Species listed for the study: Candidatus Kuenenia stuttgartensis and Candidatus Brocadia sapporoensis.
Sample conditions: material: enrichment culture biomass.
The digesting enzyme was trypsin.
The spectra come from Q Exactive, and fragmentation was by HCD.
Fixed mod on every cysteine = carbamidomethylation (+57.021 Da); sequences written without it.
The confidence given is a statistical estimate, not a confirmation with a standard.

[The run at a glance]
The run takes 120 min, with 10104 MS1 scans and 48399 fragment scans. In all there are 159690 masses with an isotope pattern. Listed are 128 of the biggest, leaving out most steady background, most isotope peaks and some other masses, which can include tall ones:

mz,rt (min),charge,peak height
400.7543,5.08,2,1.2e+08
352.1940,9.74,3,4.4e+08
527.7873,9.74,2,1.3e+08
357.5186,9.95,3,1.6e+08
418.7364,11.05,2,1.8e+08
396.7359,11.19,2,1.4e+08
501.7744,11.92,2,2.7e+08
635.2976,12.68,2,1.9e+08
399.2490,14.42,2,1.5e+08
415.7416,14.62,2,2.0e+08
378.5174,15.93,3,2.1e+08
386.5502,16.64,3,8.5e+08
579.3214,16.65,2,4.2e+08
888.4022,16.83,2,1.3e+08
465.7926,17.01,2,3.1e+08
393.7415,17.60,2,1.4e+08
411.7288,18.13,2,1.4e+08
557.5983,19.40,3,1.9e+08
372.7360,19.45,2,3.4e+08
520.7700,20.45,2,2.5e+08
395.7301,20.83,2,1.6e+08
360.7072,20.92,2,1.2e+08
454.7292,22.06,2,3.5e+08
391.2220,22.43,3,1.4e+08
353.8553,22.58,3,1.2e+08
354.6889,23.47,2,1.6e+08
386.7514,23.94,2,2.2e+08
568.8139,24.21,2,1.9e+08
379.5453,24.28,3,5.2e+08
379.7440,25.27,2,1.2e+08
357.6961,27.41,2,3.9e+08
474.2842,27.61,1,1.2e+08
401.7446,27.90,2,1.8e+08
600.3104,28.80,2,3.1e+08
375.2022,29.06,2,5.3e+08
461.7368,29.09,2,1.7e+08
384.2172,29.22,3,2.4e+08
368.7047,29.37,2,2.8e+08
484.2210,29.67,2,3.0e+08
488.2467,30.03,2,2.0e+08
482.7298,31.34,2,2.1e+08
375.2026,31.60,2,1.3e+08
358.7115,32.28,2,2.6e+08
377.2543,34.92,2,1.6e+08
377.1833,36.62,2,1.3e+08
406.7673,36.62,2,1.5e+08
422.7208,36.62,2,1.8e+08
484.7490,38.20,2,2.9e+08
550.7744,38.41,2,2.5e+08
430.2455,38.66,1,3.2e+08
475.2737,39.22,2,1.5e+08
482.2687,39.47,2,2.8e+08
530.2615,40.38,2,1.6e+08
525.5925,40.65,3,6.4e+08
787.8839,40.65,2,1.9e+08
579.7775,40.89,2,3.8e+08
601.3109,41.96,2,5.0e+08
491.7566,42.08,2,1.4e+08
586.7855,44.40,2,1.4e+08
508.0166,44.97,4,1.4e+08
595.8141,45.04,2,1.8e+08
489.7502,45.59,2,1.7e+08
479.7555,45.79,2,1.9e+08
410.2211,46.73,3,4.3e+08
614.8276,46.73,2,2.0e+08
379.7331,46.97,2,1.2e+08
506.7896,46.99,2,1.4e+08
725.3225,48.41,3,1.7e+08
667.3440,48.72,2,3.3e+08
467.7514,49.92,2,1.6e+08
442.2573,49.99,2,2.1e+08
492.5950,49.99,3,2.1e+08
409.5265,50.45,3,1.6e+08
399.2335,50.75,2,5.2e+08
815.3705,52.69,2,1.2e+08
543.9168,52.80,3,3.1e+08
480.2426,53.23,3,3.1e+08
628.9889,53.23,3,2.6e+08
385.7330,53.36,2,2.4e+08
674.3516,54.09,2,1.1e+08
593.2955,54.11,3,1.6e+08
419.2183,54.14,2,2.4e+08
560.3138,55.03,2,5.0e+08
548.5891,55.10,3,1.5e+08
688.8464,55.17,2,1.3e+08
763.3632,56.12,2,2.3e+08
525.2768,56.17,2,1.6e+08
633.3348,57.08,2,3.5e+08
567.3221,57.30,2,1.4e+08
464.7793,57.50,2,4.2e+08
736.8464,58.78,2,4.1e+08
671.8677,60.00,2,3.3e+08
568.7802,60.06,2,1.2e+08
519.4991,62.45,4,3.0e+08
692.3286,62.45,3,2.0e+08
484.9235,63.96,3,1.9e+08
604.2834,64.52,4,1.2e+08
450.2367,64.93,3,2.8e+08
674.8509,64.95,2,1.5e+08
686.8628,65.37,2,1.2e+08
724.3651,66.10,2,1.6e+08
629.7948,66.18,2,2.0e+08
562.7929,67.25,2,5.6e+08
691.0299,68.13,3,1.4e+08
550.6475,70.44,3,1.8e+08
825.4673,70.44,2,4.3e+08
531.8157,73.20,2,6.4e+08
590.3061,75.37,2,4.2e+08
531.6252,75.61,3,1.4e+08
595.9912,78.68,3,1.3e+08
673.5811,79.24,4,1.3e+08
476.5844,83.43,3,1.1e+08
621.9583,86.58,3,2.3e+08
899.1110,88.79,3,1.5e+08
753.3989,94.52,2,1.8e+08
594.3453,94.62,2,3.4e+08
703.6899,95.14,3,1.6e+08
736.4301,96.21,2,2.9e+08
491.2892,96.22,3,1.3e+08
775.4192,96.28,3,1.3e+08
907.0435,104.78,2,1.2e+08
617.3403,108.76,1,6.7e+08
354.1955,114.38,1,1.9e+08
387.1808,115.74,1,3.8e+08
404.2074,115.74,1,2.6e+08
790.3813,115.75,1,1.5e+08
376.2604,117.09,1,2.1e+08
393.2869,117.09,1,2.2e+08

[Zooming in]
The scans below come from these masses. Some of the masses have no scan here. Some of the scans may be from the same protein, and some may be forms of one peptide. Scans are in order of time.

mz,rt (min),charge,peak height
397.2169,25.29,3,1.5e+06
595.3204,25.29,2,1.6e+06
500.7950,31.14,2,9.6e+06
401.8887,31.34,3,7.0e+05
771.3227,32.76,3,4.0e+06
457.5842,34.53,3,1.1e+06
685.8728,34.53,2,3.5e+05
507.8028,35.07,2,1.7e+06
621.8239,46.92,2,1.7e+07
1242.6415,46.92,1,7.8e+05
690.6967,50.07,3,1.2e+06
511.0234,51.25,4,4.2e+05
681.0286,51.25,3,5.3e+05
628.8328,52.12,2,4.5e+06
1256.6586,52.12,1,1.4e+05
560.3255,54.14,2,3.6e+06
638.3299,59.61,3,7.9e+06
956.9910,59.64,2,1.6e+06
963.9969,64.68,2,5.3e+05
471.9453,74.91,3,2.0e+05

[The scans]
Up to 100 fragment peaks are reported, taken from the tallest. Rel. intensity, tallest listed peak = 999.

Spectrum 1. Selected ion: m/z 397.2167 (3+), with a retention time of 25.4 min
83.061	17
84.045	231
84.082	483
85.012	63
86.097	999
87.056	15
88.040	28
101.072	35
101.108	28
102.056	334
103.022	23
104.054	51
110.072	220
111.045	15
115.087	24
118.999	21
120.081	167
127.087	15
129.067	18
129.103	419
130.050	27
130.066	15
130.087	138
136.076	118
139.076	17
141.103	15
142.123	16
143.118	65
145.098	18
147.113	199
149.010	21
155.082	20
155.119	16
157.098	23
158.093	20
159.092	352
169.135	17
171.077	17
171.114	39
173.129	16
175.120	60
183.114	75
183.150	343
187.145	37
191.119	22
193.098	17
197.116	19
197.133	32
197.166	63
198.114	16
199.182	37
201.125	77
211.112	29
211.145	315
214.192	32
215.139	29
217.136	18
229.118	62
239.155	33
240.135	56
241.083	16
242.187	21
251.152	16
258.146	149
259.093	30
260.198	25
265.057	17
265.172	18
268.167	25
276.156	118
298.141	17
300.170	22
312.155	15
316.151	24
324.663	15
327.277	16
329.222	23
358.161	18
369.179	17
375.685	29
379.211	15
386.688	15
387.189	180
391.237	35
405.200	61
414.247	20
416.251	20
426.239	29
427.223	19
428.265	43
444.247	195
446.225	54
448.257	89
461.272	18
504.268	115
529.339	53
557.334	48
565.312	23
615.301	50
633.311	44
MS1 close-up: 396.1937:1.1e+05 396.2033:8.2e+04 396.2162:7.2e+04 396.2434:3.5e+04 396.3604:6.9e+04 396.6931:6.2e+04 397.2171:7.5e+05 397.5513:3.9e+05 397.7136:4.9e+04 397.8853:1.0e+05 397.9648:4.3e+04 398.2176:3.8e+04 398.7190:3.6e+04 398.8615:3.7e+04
What each peak is: y1 +K 147.113; y2 +E 276.156; y3 +E 405.200; y4 +V 504.268; y5 +E 633.311; b2 +KI 242.187; b3 +S 329.222; b4 +D 444.247; b5 +I 557.334; y1-H2O 129.103; y1-NH3 130.087; y2-H2O 258.146; y2-NH3^2 130.066; y3-H2O 387.189; y5-H2O 615.301; b4-H2O 426.239; b4-NH3 427.223; a1 101.108; a2 214.192; a4 416.251; a5 529.339; int ISD-H2O 298.141; int ISD 316.151; int DIE 358.161; immonium E-H2O 84.045; immonium K-NH3 84.082; immonium L/I 86.097; immonium D 88.040; immonium E 102.056
Proposed peptide: KISDIEVEEK, probability 99%

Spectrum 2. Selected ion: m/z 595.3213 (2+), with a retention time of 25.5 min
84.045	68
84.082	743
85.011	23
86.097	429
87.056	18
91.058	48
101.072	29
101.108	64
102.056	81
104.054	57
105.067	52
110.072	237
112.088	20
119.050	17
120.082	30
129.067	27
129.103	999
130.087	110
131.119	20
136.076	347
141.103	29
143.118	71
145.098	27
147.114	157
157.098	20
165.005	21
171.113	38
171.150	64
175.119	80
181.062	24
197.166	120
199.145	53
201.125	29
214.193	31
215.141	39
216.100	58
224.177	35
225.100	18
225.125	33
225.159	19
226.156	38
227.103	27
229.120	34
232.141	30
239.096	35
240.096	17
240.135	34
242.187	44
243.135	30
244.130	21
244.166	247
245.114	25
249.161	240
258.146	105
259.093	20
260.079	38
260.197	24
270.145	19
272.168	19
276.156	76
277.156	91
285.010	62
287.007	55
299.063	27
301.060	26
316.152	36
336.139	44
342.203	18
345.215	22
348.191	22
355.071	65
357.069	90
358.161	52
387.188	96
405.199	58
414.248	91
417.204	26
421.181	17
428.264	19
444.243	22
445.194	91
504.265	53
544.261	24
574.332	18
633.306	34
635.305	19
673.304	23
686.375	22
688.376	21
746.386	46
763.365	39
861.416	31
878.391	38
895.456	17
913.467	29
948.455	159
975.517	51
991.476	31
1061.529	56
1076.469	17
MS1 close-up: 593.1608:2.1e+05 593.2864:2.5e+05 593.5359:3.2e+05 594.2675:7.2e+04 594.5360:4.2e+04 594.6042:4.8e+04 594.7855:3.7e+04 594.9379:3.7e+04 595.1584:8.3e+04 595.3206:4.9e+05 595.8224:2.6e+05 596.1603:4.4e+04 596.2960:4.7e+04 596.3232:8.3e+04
The same neutral mass as scan 1, in a different charge state and at about the same time. The peaks in common include that scan's b2, b4, y1, y2, y3, y4 and y5.
What each peak is: y1 +K 147.114; y2 +E 276.156; y3 +E 405.199; y4 +V 504.265; y5 +E 633.306; y6 +I 746.386; y7 +D 861.416; y8 +S 948.455; y9 +I 1061.529; b2 +KI 242.187; b4 +SD 444.243; b6 +IE 686.375; y1-H2O 129.103; y1-NH3 130.087; y2-H2O 258.146; y3-H2O 387.188; b2-H2O 224.177; b2-NH3 225.159; a1 101.108; a2 214.193; int ISD 316.152; int IEV 342.203; int DIE 358.161; int SDIE 445.194; immonium E-H2O 84.045; immonium K-NH3 84.082; immonium L/I 86.097; immonium E 102.056
Proposed peptide: KISDIEVEEK, probability 99%

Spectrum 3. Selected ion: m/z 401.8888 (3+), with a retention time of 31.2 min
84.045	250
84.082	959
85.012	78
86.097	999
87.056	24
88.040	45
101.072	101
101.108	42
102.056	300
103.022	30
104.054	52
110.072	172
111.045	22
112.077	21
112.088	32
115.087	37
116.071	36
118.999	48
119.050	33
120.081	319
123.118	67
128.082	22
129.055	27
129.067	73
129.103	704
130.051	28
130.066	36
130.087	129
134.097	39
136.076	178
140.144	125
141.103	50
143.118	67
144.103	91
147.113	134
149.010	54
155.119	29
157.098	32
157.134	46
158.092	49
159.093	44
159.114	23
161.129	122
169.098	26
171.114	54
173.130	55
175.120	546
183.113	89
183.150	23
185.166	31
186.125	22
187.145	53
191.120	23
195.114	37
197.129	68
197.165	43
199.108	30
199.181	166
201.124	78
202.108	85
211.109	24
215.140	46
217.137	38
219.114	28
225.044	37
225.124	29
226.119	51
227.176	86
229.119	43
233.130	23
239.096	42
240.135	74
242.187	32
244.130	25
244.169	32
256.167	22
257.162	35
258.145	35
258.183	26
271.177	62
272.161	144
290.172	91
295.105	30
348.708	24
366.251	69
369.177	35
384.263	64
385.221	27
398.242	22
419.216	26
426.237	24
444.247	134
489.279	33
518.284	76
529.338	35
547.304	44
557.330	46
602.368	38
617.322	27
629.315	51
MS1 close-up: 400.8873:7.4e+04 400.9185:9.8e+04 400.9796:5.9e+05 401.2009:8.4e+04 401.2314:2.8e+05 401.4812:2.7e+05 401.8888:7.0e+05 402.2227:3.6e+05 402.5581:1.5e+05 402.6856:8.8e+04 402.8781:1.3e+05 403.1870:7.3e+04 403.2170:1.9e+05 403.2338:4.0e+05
Relative to scan 1, the neutral mass is about 14.02 Da heavier. The peaks in common include scan 1's b2, b4, b5 and y1. Shifted by that mass: that scan's y2 to 290.172, y3 to 419.216, y4 to 518.284.
What each peak is: y1 +K 147.113; y2 +E(me) 290.172; y3 +E 419.216; y4 +V 518.284; b2 +KI 242.187; b4 +SD 444.247; b5 +I 557.330; y1-H2O 129.103; y1-NH3 130.087; y2-H2O 272.161; y5-H2O 629.315; b4-H2O 426.237; a1 101.108; a5 529.338; immonium E-H2O 84.045; immonium K-NH3 84.082; immonium L/I 86.097; immonium D 88.040; immonium E 102.056
Proposed peptide: KISDIEVEE(me)K, probability 60%; alternatively KISDIEVEEK(me), probability 10%; alternatively something unlisted, probability 30%

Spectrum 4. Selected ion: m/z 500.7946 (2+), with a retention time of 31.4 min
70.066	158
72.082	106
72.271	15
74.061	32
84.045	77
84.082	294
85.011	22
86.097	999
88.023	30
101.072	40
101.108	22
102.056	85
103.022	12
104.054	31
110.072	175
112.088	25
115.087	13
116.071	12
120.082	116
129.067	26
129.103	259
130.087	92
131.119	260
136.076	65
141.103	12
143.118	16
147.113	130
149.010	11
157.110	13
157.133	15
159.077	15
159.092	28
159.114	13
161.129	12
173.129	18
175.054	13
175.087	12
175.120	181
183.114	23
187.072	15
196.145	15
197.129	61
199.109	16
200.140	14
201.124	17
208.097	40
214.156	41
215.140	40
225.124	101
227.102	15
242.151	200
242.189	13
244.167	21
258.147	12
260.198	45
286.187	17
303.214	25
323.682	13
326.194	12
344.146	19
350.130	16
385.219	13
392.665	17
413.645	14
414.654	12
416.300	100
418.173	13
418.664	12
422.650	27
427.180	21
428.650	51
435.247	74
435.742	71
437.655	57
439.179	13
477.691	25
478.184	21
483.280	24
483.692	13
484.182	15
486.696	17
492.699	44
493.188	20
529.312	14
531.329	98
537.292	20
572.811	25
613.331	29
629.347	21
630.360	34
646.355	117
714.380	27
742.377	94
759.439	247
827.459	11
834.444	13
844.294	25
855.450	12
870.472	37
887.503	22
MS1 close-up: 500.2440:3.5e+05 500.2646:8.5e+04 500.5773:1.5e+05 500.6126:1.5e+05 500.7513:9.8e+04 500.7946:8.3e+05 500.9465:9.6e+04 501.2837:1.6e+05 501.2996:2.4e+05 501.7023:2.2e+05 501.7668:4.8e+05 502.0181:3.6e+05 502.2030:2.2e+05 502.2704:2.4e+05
What each peak is: y1 +R 175.120; y2 +K 303.214; y3 +I 416.300; y4 +D 531.329; y5 +D 646.355; y5^2 323.682; y6 +I 759.439; y7 +Q 887.503; b2 +LQ 242.151; y1-H2O 157.110; y2-NH3 286.187; y7-NH3 870.472; y7-H2O^2 435.247; y7-NH3^2 435.742; b2-NH3 225.124; a2 214.156; int IK 242.189; int IDD 344.146; immonium Q-NH3 84.045; immonium K-NH3 84.082; immonium L/I 86.097; immonium Q 101.072; immonium K 101.108; immonium R-NH3 112.088
Proposed peptide: LQIDDIKR, probability 99%

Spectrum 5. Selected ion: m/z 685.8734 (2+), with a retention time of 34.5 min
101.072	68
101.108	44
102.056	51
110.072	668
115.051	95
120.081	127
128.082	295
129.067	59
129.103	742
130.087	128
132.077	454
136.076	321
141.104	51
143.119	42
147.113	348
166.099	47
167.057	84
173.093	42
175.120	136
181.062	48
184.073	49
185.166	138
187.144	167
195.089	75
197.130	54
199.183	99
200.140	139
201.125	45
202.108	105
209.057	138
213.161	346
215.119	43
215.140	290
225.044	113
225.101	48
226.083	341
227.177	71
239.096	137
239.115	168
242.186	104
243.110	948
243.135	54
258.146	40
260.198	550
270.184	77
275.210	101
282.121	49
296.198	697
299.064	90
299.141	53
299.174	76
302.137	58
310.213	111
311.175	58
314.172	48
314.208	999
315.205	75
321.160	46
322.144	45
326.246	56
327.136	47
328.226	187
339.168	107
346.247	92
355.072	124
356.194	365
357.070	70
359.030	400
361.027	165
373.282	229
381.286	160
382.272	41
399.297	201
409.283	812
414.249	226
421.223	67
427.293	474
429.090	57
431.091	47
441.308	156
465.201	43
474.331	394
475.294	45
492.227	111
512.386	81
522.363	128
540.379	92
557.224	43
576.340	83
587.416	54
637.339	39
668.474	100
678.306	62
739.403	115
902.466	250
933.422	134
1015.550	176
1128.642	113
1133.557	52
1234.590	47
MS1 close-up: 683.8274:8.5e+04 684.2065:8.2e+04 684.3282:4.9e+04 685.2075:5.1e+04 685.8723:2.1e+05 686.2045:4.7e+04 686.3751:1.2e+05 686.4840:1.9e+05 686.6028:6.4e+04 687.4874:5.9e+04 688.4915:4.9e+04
What each peak is: y1 +K 147.113; y2 +K 275.210; y3 +A 346.247; y4 +E 475.294; y5 +T 576.340; y6 +Y 739.403; y7 +Y 902.466; y8 +I 1015.550; y9 +L 1128.642; b2 +NQ 243.110; b3 +L 356.194; y1-H2O 129.103; y1-NH3 130.087; b2-H2O 225.101; b2-NH3 226.083; b3-NH3 339.168; a2 215.119; int TEA 302.137; int YTEA 465.201; int YYTE 557.224; immonium Q 101.072; immonium K 101.108; immonium E 102.056; immonium Y 136.076
Proposed peptide: NQLIYYTEAKK, probability 99%

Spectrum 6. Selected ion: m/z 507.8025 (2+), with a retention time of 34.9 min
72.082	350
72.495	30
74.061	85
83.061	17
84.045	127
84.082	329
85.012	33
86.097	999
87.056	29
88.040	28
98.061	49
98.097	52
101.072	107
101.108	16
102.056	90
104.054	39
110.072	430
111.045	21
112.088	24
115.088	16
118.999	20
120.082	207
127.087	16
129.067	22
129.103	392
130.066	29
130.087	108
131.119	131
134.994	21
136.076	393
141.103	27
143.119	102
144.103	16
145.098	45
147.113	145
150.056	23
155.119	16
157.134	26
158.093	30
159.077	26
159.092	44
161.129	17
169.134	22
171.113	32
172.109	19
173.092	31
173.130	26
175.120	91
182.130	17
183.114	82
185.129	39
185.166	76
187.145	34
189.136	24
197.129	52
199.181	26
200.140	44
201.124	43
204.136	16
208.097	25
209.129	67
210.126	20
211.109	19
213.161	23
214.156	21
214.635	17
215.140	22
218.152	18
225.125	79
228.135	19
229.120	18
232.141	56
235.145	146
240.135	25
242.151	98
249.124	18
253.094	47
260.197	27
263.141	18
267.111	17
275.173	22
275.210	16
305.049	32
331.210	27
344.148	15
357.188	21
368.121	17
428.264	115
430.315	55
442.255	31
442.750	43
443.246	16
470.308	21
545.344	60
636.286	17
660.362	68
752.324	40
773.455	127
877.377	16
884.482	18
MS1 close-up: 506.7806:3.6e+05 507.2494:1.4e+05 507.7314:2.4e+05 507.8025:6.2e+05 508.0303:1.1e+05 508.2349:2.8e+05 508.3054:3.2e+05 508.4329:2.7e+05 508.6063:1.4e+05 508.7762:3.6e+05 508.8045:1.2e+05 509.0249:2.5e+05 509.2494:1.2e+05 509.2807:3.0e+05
Compared with scan 4, this peptide measures about 14.02 Da heavier. Shared peaks include scan 4's b2 and y1. Shifted by that mass: that scan's y3 to 430.315, y4 to 545.344, y6 to 773.455.
What each peak is: y1 +R 175.120; y3 +IK(me) 430.315; y4 +D 545.344; y6 +ID 773.455; b2 +LQ 242.151; y1-NH3 158.093; y7-NH3 884.482; y7-H2O^2 442.255; y7-NH3^2 442.750; b2-NH3 225.125; a2 214.156; int IDD 344.148; immonium Q-NH3 84.045; immonium L/I 86.097; immonium D 88.040; immonium Q 101.072; immonium R-NH3 112.088
Proposed peptide: LQIDDIK(me)R, probability 55%; alternatively LQIDDIKR(me), probability 10%; alternatively something unlisted, probability 35%

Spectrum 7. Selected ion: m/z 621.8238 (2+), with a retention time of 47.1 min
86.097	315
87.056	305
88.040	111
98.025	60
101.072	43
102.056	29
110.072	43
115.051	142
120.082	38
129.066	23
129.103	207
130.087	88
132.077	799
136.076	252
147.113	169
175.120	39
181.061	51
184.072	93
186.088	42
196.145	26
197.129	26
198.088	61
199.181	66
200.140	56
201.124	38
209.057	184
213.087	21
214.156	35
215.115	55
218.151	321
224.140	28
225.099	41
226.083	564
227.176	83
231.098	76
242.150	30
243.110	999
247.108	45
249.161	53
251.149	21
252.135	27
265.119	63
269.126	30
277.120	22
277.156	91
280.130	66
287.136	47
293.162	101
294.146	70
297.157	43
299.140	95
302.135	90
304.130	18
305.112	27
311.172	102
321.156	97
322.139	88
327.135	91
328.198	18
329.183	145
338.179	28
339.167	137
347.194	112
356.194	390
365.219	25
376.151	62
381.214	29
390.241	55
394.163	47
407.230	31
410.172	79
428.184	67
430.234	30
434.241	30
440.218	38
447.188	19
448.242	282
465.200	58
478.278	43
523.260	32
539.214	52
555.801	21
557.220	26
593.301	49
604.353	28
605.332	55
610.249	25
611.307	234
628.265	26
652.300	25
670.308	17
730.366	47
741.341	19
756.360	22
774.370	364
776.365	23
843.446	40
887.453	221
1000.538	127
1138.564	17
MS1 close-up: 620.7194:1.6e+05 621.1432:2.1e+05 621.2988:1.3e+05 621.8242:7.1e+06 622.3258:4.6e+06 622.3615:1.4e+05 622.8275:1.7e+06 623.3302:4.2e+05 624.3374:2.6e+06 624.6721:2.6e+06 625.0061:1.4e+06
Relative to scan 5, the neutral mass is about 128.10 Da lighter. Recurring here: scan 5's b2, b3 and y1. Shifted by that mass: that scan's y3 to 218.151 (y2 here), y4 to 347.194 (y3 here), y5 to 448.242 (y4 here), y6 to 611.307 (y5 here), y7 to 774.370 (y6 here).
What each peak is: y1 +K 147.113; y2 +A 218.151; y3 +E 347.194; y4 +T 448.242; y5 +Y 611.307; y6 +Y 774.370; y7 +I 887.453; y8 +L 1000.538; b2 +NQ 243.110; b3 +L 356.194; y1-H2O 129.103; y1-NH3 130.087; y2-H2O 200.140; y2-NH3 201.124; y3-H2O 329.183; y4-H2O 430.234; y5-H2O 593.301; y6-H2O 756.360; y9-H2O^2 555.801; b2-H2O 225.099; b2-NH3 226.083; b3-H2O 338.179; b3-NH3 339.167; a1 87.056; a2 215.115; a3 328.198; int LI-CO 199.181; int TE-H2O 213.087; int QL-CO 214.156; int LI 227.176; int TE 231.098; int QL 242.150; int YT-H2O 247.108; int IY-CO 249.161; int YT 265.119; int IY 277.156; int YY-CO 299.140; int TEA 302.135; int YY 327.135; int YTE-H2O 376.151; int LIY 390.241; int YTE 394.163; int YYT-H2O 410.172; int YYT 428.184; int IYY 440.218; int YTEA 465.200; immonium L/I 86.097; immonium Q 101.072; immonium E 102.056; immonium Y 136.076
Proposed peptide: NQLIYYTEAK, probability 99%

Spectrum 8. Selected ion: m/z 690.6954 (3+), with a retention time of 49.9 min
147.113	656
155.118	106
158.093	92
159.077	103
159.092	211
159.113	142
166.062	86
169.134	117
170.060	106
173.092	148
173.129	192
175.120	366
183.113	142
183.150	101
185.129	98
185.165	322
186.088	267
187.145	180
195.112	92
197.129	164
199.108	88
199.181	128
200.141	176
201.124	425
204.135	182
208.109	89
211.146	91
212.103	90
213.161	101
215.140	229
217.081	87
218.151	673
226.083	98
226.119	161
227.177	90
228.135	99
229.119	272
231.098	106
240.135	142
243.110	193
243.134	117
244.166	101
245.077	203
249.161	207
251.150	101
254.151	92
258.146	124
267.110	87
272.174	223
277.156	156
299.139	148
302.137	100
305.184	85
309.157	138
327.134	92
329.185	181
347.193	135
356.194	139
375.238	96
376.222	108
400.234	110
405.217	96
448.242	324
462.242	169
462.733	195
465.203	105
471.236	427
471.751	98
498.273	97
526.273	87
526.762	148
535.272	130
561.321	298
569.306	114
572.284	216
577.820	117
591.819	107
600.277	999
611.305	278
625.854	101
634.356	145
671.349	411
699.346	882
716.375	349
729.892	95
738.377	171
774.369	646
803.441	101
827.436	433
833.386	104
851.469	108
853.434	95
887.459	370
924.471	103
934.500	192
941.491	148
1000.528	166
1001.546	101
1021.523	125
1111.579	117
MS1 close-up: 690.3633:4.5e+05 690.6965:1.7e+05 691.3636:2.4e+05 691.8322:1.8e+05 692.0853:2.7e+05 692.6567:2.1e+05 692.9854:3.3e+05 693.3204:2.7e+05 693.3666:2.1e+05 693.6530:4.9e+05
What each peak is: y1 +K 147.113; y2 +A 218.151; y3 +E 347.193; y4 +T 448.242; y5 +Y 611.305; y6 +Y 774.369; y7 +I 887.459; y8 +L 1000.528; b4 471.236; b5 +E 600.277; b6 +V 699.346; b7 +K 827.436; b8 +N 941.491; b9^2 +Q 535.272; b10^2 +L 591.819; b12^2 +IY 729.892; y2-H2O 200.141; y2-NH3 201.124; y3-H2O 329.185; y9-NH3 1111.579; b7-H2O^2 405.217; b8-H2O^2 462.242; b8-NH3^2 462.733; b9-H2O^2 526.273; b9-NH3^2 526.762; b14-NH3^2 853.434; a5 572.284; a6 671.349; int GQ-CO 158.093; int GQ 186.088; int LI-CO 199.181; int LI 227.177; int EV 229.119; int TE 231.098; int NQ 243.110; int IY-CO 249.161; int IY 277.156; int YY-CO 299.139; int TEA 302.137; int YY 327.134; int NQL 356.194; int YTEA 465.203
Proposed peptide: RGQEEVKNQLIYYTEAK selected as M+1, probability 99%

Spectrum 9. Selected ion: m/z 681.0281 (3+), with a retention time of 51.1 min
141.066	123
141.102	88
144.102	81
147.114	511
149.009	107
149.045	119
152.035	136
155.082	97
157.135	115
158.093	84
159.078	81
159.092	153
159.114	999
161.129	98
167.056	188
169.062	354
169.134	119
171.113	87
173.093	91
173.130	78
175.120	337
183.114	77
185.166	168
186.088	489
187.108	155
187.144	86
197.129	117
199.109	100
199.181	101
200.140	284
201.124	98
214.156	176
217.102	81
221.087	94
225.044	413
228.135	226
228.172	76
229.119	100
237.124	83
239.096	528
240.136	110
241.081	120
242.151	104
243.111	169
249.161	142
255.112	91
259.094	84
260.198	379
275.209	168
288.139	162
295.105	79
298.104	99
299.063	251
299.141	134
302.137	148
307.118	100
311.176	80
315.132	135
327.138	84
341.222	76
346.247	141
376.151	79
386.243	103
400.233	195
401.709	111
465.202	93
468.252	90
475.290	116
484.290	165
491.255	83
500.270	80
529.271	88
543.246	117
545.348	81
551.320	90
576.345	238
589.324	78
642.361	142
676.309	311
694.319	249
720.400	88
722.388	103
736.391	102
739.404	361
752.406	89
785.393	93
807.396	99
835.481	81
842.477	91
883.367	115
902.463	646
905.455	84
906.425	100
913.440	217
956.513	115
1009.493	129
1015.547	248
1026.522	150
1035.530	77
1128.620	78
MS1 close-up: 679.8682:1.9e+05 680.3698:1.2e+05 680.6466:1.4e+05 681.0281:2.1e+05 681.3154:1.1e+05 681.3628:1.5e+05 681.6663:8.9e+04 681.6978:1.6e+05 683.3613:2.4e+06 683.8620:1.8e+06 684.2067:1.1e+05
Relative to scan 5, this peptide measures about 670.33 Da heavier. Recurring here: that scan's y2, y3, y4, y5, y6, y7, y8 and y9. Moved by the same mass: that scan's b2 to 913.440 (b8 here), b3 to 1026.522 (b9 here).
What each peak is: y1 +K 147.114; y2 +K 275.209; y3 +A 346.247; y4 +E 475.290; y5 +T 576.345; y6 +Y 739.404; y7 +Y 902.463; y8 +I 1015.547; y9 +L 1128.620; b2 +GQ 186.088; b3 +E 315.132; b5 +EV 543.246; b7 +KN 785.393; b8 +Q 913.440; b9 +L 1026.522; y6-NH3 722.388; b2-NH3 169.062; b3-NH3 298.104; b9-NH3 1009.493; a2 158.093; int TEA 302.137; int YTEA 465.202; int KNQL 484.290
Proposed peptide: GQEEVKNQLIYYTEAKK, probability 99%

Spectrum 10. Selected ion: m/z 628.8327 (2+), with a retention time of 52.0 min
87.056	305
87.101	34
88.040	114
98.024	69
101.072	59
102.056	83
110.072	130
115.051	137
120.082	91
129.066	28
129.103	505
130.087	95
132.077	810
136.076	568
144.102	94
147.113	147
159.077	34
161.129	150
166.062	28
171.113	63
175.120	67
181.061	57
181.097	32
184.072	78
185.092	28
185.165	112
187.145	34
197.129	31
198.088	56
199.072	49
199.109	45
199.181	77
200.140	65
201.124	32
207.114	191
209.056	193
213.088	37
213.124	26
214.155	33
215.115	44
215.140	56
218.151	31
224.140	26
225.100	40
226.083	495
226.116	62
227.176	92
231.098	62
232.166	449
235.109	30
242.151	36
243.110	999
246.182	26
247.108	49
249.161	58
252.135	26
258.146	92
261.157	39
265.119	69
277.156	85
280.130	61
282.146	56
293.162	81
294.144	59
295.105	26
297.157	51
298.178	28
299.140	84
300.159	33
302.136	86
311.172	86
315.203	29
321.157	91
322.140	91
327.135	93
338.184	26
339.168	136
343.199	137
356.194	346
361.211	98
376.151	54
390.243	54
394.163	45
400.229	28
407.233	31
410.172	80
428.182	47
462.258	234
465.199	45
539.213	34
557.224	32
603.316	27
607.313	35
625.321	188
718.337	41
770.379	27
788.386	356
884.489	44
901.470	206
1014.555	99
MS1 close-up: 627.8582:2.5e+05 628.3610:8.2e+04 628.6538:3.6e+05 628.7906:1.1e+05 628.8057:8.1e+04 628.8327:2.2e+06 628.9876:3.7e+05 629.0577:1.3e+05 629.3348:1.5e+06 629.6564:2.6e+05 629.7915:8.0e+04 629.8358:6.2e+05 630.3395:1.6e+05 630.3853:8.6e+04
Against scan 7, the neutral mass is about 14.02 Da heavier. The peaks in common include that scan's b2, b3, y1 and y2. Shifted by that mass: that scan's y3 to 361.211, y4 to 462.258, y5 to 625.321, y6 to 788.386, y7 to 901.470.
What each peak is: y1 +K 147.113; y2 +A 218.151; y3 +E(me) 361.211; y4 +T 462.258; y5 +Y 625.321; y6 +Y 788.386; y7 +I 901.470; y8 +L 1014.555; b2 +NQ 243.110; b3 +L 356.194; y1-H2O 129.103; y1-NH3 130.087; y2-H2O 200.140; y2-NH3 201.124; y3-H2O 343.199; y5-H2O 607.313; y6-H2O 770.379; b2-H2O 225.100; b2-NH3 226.083; b3-H2O 338.184; b3-NH3 339.168; a1 87.056; a2 215.115; int LI-CO 199.181; int QL-CO 214.155; int LI 227.176; int QL 242.151; int YT-H2O 247.108; int IY-CO 249.161; int YT 265.119; int IY 277.156; int YY-CO 299.140; int YY 327.135; int LIY 390.243; int YYT-H2O 410.172; int YYT 428.182; immonium Q 101.072; immonium Y 136.076
Proposed peptide: NQLIYYTE(me)AK, probability 80%; alternatively something unlisted, probability 20%

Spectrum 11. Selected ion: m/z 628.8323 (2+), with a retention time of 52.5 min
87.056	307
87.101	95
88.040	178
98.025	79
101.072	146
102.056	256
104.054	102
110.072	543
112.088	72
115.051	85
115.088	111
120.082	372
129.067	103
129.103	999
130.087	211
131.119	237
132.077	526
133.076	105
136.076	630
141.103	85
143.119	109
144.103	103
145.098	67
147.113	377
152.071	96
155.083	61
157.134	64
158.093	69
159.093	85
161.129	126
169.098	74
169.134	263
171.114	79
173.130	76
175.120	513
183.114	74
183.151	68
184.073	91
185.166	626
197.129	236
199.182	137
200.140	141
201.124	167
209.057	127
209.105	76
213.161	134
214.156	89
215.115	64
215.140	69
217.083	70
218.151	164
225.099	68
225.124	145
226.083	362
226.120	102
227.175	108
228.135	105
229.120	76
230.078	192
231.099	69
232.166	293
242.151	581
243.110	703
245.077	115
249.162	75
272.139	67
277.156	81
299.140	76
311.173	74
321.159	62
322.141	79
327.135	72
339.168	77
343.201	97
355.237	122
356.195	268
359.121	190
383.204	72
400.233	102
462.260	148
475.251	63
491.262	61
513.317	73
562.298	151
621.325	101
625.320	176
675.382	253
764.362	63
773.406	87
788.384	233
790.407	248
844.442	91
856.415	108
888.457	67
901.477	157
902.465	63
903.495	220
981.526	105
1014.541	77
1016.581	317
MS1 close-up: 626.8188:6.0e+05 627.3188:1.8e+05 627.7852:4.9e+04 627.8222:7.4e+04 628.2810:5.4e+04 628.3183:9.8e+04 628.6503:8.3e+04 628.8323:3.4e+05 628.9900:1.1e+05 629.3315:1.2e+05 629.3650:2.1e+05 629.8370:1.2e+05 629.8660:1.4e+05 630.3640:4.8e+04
Compared with scan 7, the neutral mass is about 14.02 Da heavier. Shared peaks include scan 7's b2, b3, y1 and y2. Shifted by that mass: scan 7's y4 to 462.260, y5 to 625.320, y6 to 788.384, y7 to 901.477, y8 to 1014.541.
What each peak is: y1 +K 147.113; y2 +A 218.151; y4 +TE(me) 462.260; y5 +Y 625.320; y6 +Y 788.384; y7 +I 901.477; y8 +L 1014.541; b2 +NQ 243.110; b3 +L 356.195; y1-H2O 129.103; y1-NH3 130.087; y2-H2O 200.140; y2-NH3 201.124; y3-H2O 343.201; b2-H2O 225.099; b2-NH3 226.083; b3-NH3 339.168; a1 87.056; a2 215.115; int QLI 355.237; immonium Q 101.072; immonium Y 136.076
Proposed peptide: NQLIYYTE(me)AK, probability 85%; alternatively something unlisted, probability 15%

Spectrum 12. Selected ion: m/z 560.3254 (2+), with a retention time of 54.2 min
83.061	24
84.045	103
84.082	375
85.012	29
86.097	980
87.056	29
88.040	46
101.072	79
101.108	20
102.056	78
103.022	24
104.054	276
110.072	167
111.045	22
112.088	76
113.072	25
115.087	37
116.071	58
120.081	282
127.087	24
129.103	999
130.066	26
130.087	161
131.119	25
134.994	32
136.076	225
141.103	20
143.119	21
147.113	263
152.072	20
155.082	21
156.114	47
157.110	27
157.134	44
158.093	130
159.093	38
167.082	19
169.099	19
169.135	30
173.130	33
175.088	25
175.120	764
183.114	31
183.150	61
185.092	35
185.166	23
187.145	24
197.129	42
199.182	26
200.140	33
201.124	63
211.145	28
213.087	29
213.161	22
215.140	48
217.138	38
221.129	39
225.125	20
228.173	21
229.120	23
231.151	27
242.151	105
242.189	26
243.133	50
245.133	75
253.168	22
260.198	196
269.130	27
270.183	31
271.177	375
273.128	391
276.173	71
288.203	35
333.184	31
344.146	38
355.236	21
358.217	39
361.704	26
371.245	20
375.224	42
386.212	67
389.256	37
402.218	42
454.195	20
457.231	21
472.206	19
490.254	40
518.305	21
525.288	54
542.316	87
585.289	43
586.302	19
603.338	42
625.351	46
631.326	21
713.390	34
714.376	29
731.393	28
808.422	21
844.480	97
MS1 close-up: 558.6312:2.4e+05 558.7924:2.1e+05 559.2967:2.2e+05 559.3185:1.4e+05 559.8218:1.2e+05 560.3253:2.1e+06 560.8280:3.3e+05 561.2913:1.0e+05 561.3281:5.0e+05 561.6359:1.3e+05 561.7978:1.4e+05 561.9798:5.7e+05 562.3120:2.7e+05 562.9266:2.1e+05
What each peak is: y1 +K 147.113; y2 +I 260.198; y3 +D 375.224; y4 +D 490.254; y5 +I 603.338; y6 +Q 731.393; y7 +L 844.480; b2 +FK 276.173; b3 +L 389.256; y1-H2O 129.103; y1-NH3 130.087; y2-H2O 242.189; y6-H2O 713.390; y6-NH3 714.376; b3-H2O 371.245; int IDD 344.146; int LQI 355.236; int IDDI 457.231; int QIDD 472.206; immonium Q-NH3 84.045; immonium K-NH3 84.082; immonium L/I 86.097; immonium D 88.040; immonium Q 101.072; immonium K 101.108; immonium F 120.081
Proposed peptide: FKLQIDDIK, probability 99%

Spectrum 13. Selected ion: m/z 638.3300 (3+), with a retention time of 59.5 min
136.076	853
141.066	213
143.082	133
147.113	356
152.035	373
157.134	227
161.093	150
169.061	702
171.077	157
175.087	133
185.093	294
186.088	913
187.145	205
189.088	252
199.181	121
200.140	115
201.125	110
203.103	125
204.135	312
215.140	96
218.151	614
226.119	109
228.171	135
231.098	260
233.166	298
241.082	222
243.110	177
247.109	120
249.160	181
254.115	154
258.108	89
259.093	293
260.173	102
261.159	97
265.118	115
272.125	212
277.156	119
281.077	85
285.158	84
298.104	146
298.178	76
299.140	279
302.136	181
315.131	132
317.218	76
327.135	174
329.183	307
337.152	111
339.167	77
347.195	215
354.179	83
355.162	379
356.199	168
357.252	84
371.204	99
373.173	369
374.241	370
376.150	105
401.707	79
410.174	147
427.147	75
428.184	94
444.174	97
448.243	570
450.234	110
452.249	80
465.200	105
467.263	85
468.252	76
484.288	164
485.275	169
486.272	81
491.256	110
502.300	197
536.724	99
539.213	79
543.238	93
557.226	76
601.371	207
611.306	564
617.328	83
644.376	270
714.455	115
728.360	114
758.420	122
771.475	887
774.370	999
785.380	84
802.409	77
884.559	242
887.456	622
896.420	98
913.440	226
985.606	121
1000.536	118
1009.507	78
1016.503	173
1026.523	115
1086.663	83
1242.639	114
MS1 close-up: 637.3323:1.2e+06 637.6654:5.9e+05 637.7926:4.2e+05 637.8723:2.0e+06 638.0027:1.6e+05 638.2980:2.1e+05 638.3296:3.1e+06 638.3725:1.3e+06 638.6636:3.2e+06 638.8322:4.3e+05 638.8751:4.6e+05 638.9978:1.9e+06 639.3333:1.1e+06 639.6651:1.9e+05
Against scan 9, the neutral mass is about 128.09 Da lighter. Recurring here: scan 9's b2, b3, b5, b7, b8, b9 and y1. Shifted by that mass: scan 9's y3 to 218.151 (y2 here), y4 to 347.195 (y3 here), y5 to 448.243 (y4 here), y6 to 611.306 (y5 here), y7 to 774.370 (y6 here).
What each peak is: y1 +K 147.113; y2 +A 218.151; y3 +E 347.195; y4 +T 448.243; y5 +Y 611.306; y6 +Y 774.370; y7 +I 887.456; y8 +L 1000.536; y10 +NQ 1242.639; b2 +GQ 186.088; b3 +E 315.131; b4 +E 444.174; b5 +V 543.238; b7 +KN 785.380; b8 +Q 913.440; b9 +L 1026.523; y2-H2O 200.140; y2-NH3 201.125; y3-H2O 329.183; b2-NH3 169.061; b3-NH3 298.104; b4-NH3 427.147; b8-NH3 896.420; b9-NH3 1009.507; int TEA 302.136; int KNQ 371.204; int YYT-H2O 410.174; int YYT 428.184; int YTEA 465.200; int KNQL 484.288; int YYTE 557.226; immonium Y 136.076
Proposed peptide: GQEEVKNQLIYYTEAK, probability 99%
Another precursor seems to contribute: STTTIGLVQGLGK, charge 2, m/z 637.87; its peaks: b2 189.088; y2 204.135; y3 317.218; y4 374.241; y5 502.300; y6 601.371; y7 714.455; y8 771.475; y9 884.559; y10 985.606; y11 1086.663

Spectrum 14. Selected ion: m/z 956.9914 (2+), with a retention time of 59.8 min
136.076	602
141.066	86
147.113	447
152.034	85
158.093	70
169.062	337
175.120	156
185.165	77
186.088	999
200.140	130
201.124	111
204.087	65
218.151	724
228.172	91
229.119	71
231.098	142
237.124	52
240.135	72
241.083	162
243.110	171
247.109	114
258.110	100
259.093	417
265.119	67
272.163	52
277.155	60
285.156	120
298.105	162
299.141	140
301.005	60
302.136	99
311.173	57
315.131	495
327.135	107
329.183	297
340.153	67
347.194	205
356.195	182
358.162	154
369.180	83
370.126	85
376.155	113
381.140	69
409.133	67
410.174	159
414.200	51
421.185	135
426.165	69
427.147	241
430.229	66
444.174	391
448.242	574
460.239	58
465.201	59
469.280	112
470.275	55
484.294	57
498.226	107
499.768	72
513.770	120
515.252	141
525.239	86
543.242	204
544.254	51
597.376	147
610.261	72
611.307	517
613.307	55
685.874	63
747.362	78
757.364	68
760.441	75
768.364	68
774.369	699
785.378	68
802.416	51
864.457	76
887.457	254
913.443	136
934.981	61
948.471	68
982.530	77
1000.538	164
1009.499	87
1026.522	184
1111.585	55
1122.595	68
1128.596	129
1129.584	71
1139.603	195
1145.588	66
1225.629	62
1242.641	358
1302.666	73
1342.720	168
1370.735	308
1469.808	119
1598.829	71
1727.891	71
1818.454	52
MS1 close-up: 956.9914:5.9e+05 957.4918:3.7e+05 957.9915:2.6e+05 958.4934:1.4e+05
The same neutral mass as scan 13, at another charge and at about the same time. Recurring here: that scan's y2, y3, y4, y5, y6, y7, y8 and y10.
What each peak is: y1 +K 147.113; y2 +A 218.151; y3 +E 347.194; y4 +T 448.242; y5 +Y 611.307; y6 +Y 774.369; y7 +I 887.457; y8 +L 1000.538; y9 +Q 1128.596; y10 +N 1242.641; y11 +K 1370.735; y11^2 685.874; y12 +V 1469.808; y14 +EE 1727.891; y14^2 864.457; b2 +GQ 186.088; b3 +E 315.131; b4 +E 444.174; b5 +V 543.242; b7 +KN 785.378; b8 +Q 913.443; b9 +L 1026.522; b9^2 513.770; b10 +I 1139.603; b11 +Y 1302.666; y2-H2O 200.140; y2-NH3 201.124; y3-H2O 329.183; y4-H2O 430.229; y8-H2O 982.530; y10-NH3^2 613.307; b2-NH3 169.062; b3-NH3 298.105; b4-H2O 426.165; b4-NH3 427.147; b7-NH3 768.364; b9-NH3 1009.499; b10-NH3 1122.595; a2 158.093; a5 515.252; precursor-NH3^2 948.471; int VK 228.172; int EV 229.119; int TE 231.098; int YT-CO 237.124; int EE-H2O 241.083; int NQ 243.110; int YT-H2O 247.109; int QE 258.110; int EE 259.093; int YT 265.119; int IY 277.155; int YY-CO 299.141; int TEA 302.136; int YY 327.135; int EEV-H2O 340.153; int NQL 356.195; int EEV 358.162; int YTEA 465.201; int NQLI 469.280; int VKNQ 470.275; immonium Y 136.076
Proposed peptide: GQEEVKNQLIYYTEAK, probability 99%

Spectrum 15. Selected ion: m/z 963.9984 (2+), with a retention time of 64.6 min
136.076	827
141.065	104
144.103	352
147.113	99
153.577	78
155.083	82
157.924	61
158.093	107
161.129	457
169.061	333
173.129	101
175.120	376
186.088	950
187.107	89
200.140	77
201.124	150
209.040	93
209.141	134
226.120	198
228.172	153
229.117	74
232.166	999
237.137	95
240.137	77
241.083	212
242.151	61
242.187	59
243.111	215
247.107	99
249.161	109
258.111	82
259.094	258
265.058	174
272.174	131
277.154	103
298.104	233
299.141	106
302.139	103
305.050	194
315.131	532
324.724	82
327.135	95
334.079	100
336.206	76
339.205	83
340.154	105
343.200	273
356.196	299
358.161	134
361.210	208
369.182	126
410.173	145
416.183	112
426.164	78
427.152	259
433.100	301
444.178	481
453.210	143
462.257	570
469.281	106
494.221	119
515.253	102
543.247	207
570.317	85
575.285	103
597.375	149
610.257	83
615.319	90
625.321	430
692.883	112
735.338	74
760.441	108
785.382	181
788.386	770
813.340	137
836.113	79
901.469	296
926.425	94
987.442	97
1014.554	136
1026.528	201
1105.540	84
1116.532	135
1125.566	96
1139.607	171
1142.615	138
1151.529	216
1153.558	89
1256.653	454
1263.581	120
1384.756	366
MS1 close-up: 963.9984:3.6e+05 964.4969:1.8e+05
Against scan 14, the neutral mass is about 14.01 Da heavier. The peaks in common include scan 14's b2, b3, b4, b5, b7, b9 and b10. Moved by the same mass: that scan's y1 to 161.129, y2 to 232.166, y3 to 361.210, y4 to 462.257, y5 to 625.321.
What each peak is: y1 +K(me) 161.129; y2 +A 232.166; y3 +E 361.210; y4 +T 462.257; y5 +Y 625.321; y6 +Y 788.386; y7 +I 901.469; y8 +L 1014.554; y9 +Q 1142.615; y10 +N 1256.653; y11 +K 1384.756; y11^2 692.883; b2 +GQ 186.088; b3 +E 315.131; b4 +E 444.178; b5 +V 543.247; b7 +KN 785.382; b9 +QL 1026.528; b10 +I 1139.607; y1-NH3 144.103; y3-H2O 343.200; b2-NH3 169.061; b3-NH3 298.104; b4-H2O 426.164; b4-NH3 427.152; a2 158.093; int EV-CO 201.124; int VK 228.172; int EV 229.117; int EE-H2O 241.083; int QL 242.151; int NQ 243.111; int IY-CO 249.161; int QE 258.111; int EE 259.094; int IY 277.154; int YY-CO 299.141; int YY 327.135; int EEV-H2O 340.154; int NQL 356.196; int EEV 358.161; int NQLI 469.281; immonium Y 136.076
Proposed peptide: GQEEVKNQLIYYTEAK(me), probability 55%; alternatively GQEEVKNQLIYYTE(me)AK, probability 30%

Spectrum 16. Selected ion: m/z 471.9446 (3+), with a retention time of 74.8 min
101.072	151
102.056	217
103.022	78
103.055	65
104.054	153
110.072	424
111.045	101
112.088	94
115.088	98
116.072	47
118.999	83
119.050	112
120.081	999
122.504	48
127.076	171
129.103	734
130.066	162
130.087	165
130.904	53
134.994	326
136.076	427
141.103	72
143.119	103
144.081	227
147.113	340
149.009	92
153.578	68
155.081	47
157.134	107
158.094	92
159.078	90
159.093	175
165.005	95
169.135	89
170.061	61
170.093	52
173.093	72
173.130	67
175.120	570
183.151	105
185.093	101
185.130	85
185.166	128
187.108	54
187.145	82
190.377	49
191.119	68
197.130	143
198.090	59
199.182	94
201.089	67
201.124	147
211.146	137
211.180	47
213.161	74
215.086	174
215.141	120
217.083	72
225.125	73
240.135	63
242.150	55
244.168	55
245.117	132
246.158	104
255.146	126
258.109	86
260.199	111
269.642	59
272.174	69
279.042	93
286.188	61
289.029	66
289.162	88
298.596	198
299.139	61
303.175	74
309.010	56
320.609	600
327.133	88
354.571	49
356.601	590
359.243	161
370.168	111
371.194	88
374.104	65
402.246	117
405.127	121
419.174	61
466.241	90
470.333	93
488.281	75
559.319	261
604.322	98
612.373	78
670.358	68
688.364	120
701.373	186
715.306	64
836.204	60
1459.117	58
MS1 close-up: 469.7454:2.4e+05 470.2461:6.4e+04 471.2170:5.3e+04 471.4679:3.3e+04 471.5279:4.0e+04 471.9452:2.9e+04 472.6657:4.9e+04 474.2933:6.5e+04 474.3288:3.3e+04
What each peak is: y1 +R 175.120; y2 +A 246.158; y3 +L 359.243; y4 +E 488.281; y5 +A 559.319; y6 +E 688.364; b5 612.373; y1-NH3 158.094; y6-H2O 670.358; b3-H2O^2 169.135; immonium Q 101.072; immonium E 102.056; immonium R-NH3 112.088
Proposed peptide: KIIQELEAELAR selected as M+1, probability 90%

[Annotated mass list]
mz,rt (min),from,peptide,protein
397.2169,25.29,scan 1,KISDIEVEEK,Exonuclease SbcC (Q1PZM2)
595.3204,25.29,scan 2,KISDIEVEEK,Exonuclease SbcC (Q1PZM2)
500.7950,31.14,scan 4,LQIDDIKR,Exonuclease SbcC (Q1PZM2)
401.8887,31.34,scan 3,KISDIEVEE(me)K (uncertain),"Exonuclease SbcC (Q1PZM2), if the peptide is right"
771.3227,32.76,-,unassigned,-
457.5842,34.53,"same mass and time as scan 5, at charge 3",NQLIYYTEAKK,Exonuclease SbcC (Q1PZM2)
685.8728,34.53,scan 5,NQLIYYTEAKK,Exonuclease SbcC (Q1PZM2)
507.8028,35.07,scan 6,LQIDDIK(me)R (uncertain),"Exonuclease SbcC (Q1PZM2), if the peptide is right"
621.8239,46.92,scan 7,NQLIYYTEAK,Exonuclease SbcC (Q1PZM2)
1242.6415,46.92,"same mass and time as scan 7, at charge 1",NQLIYYTEAK,Exonuclease SbcC (Q1PZM2)
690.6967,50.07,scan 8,RGQEEVKNQLIYYTEAK selected as M+1,Exonuclease SbcC (Q1PZM2)
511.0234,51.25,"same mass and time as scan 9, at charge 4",GQEEVKNQLIYYTEAKK,Exonuclease SbcC (Q1PZM2)
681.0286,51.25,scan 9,GQEEVKNQLIYYTEAKK,Exonuclease SbcC (Q1PZM2)
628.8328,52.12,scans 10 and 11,NQLIYYTE(me)AK,Exonuclease SbcC (Q1PZM2)
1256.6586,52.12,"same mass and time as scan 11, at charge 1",NQLIYYTE(me)AK,Exonuclease SbcC (Q1PZM2)
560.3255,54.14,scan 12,FKLQIDDIK,Exonuclease SbcC (Q1PZM2)
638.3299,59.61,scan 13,GQEEVKNQLIYYTEAK,Exonuclease SbcC (Q1PZM2)
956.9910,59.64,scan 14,GQEEVKNQLIYYTEAK,Exonuclease SbcC (Q1PZM2)
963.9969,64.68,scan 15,GQEEVKNQLIYYTEAK(me) (site uncertain),Exonuclease SbcC (Q1PZM2)
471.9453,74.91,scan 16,KIIQELEAELAR selected as M+1,Exonuclease SbcC (Q1PZM2)

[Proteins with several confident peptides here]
- Scans 1, 2, 4, 5, 7, 8, 9, 11, 12, 13, 14, 15 and 16: 9 peptides of Exonuclease SbcC (KsCSTR_07100, Q1PZM2, Kuenenia stuttgartiensis). These scans cover residues 155-190 and 192-203 of its 269 residues. Scans 3, 6 and 10 may belong here too.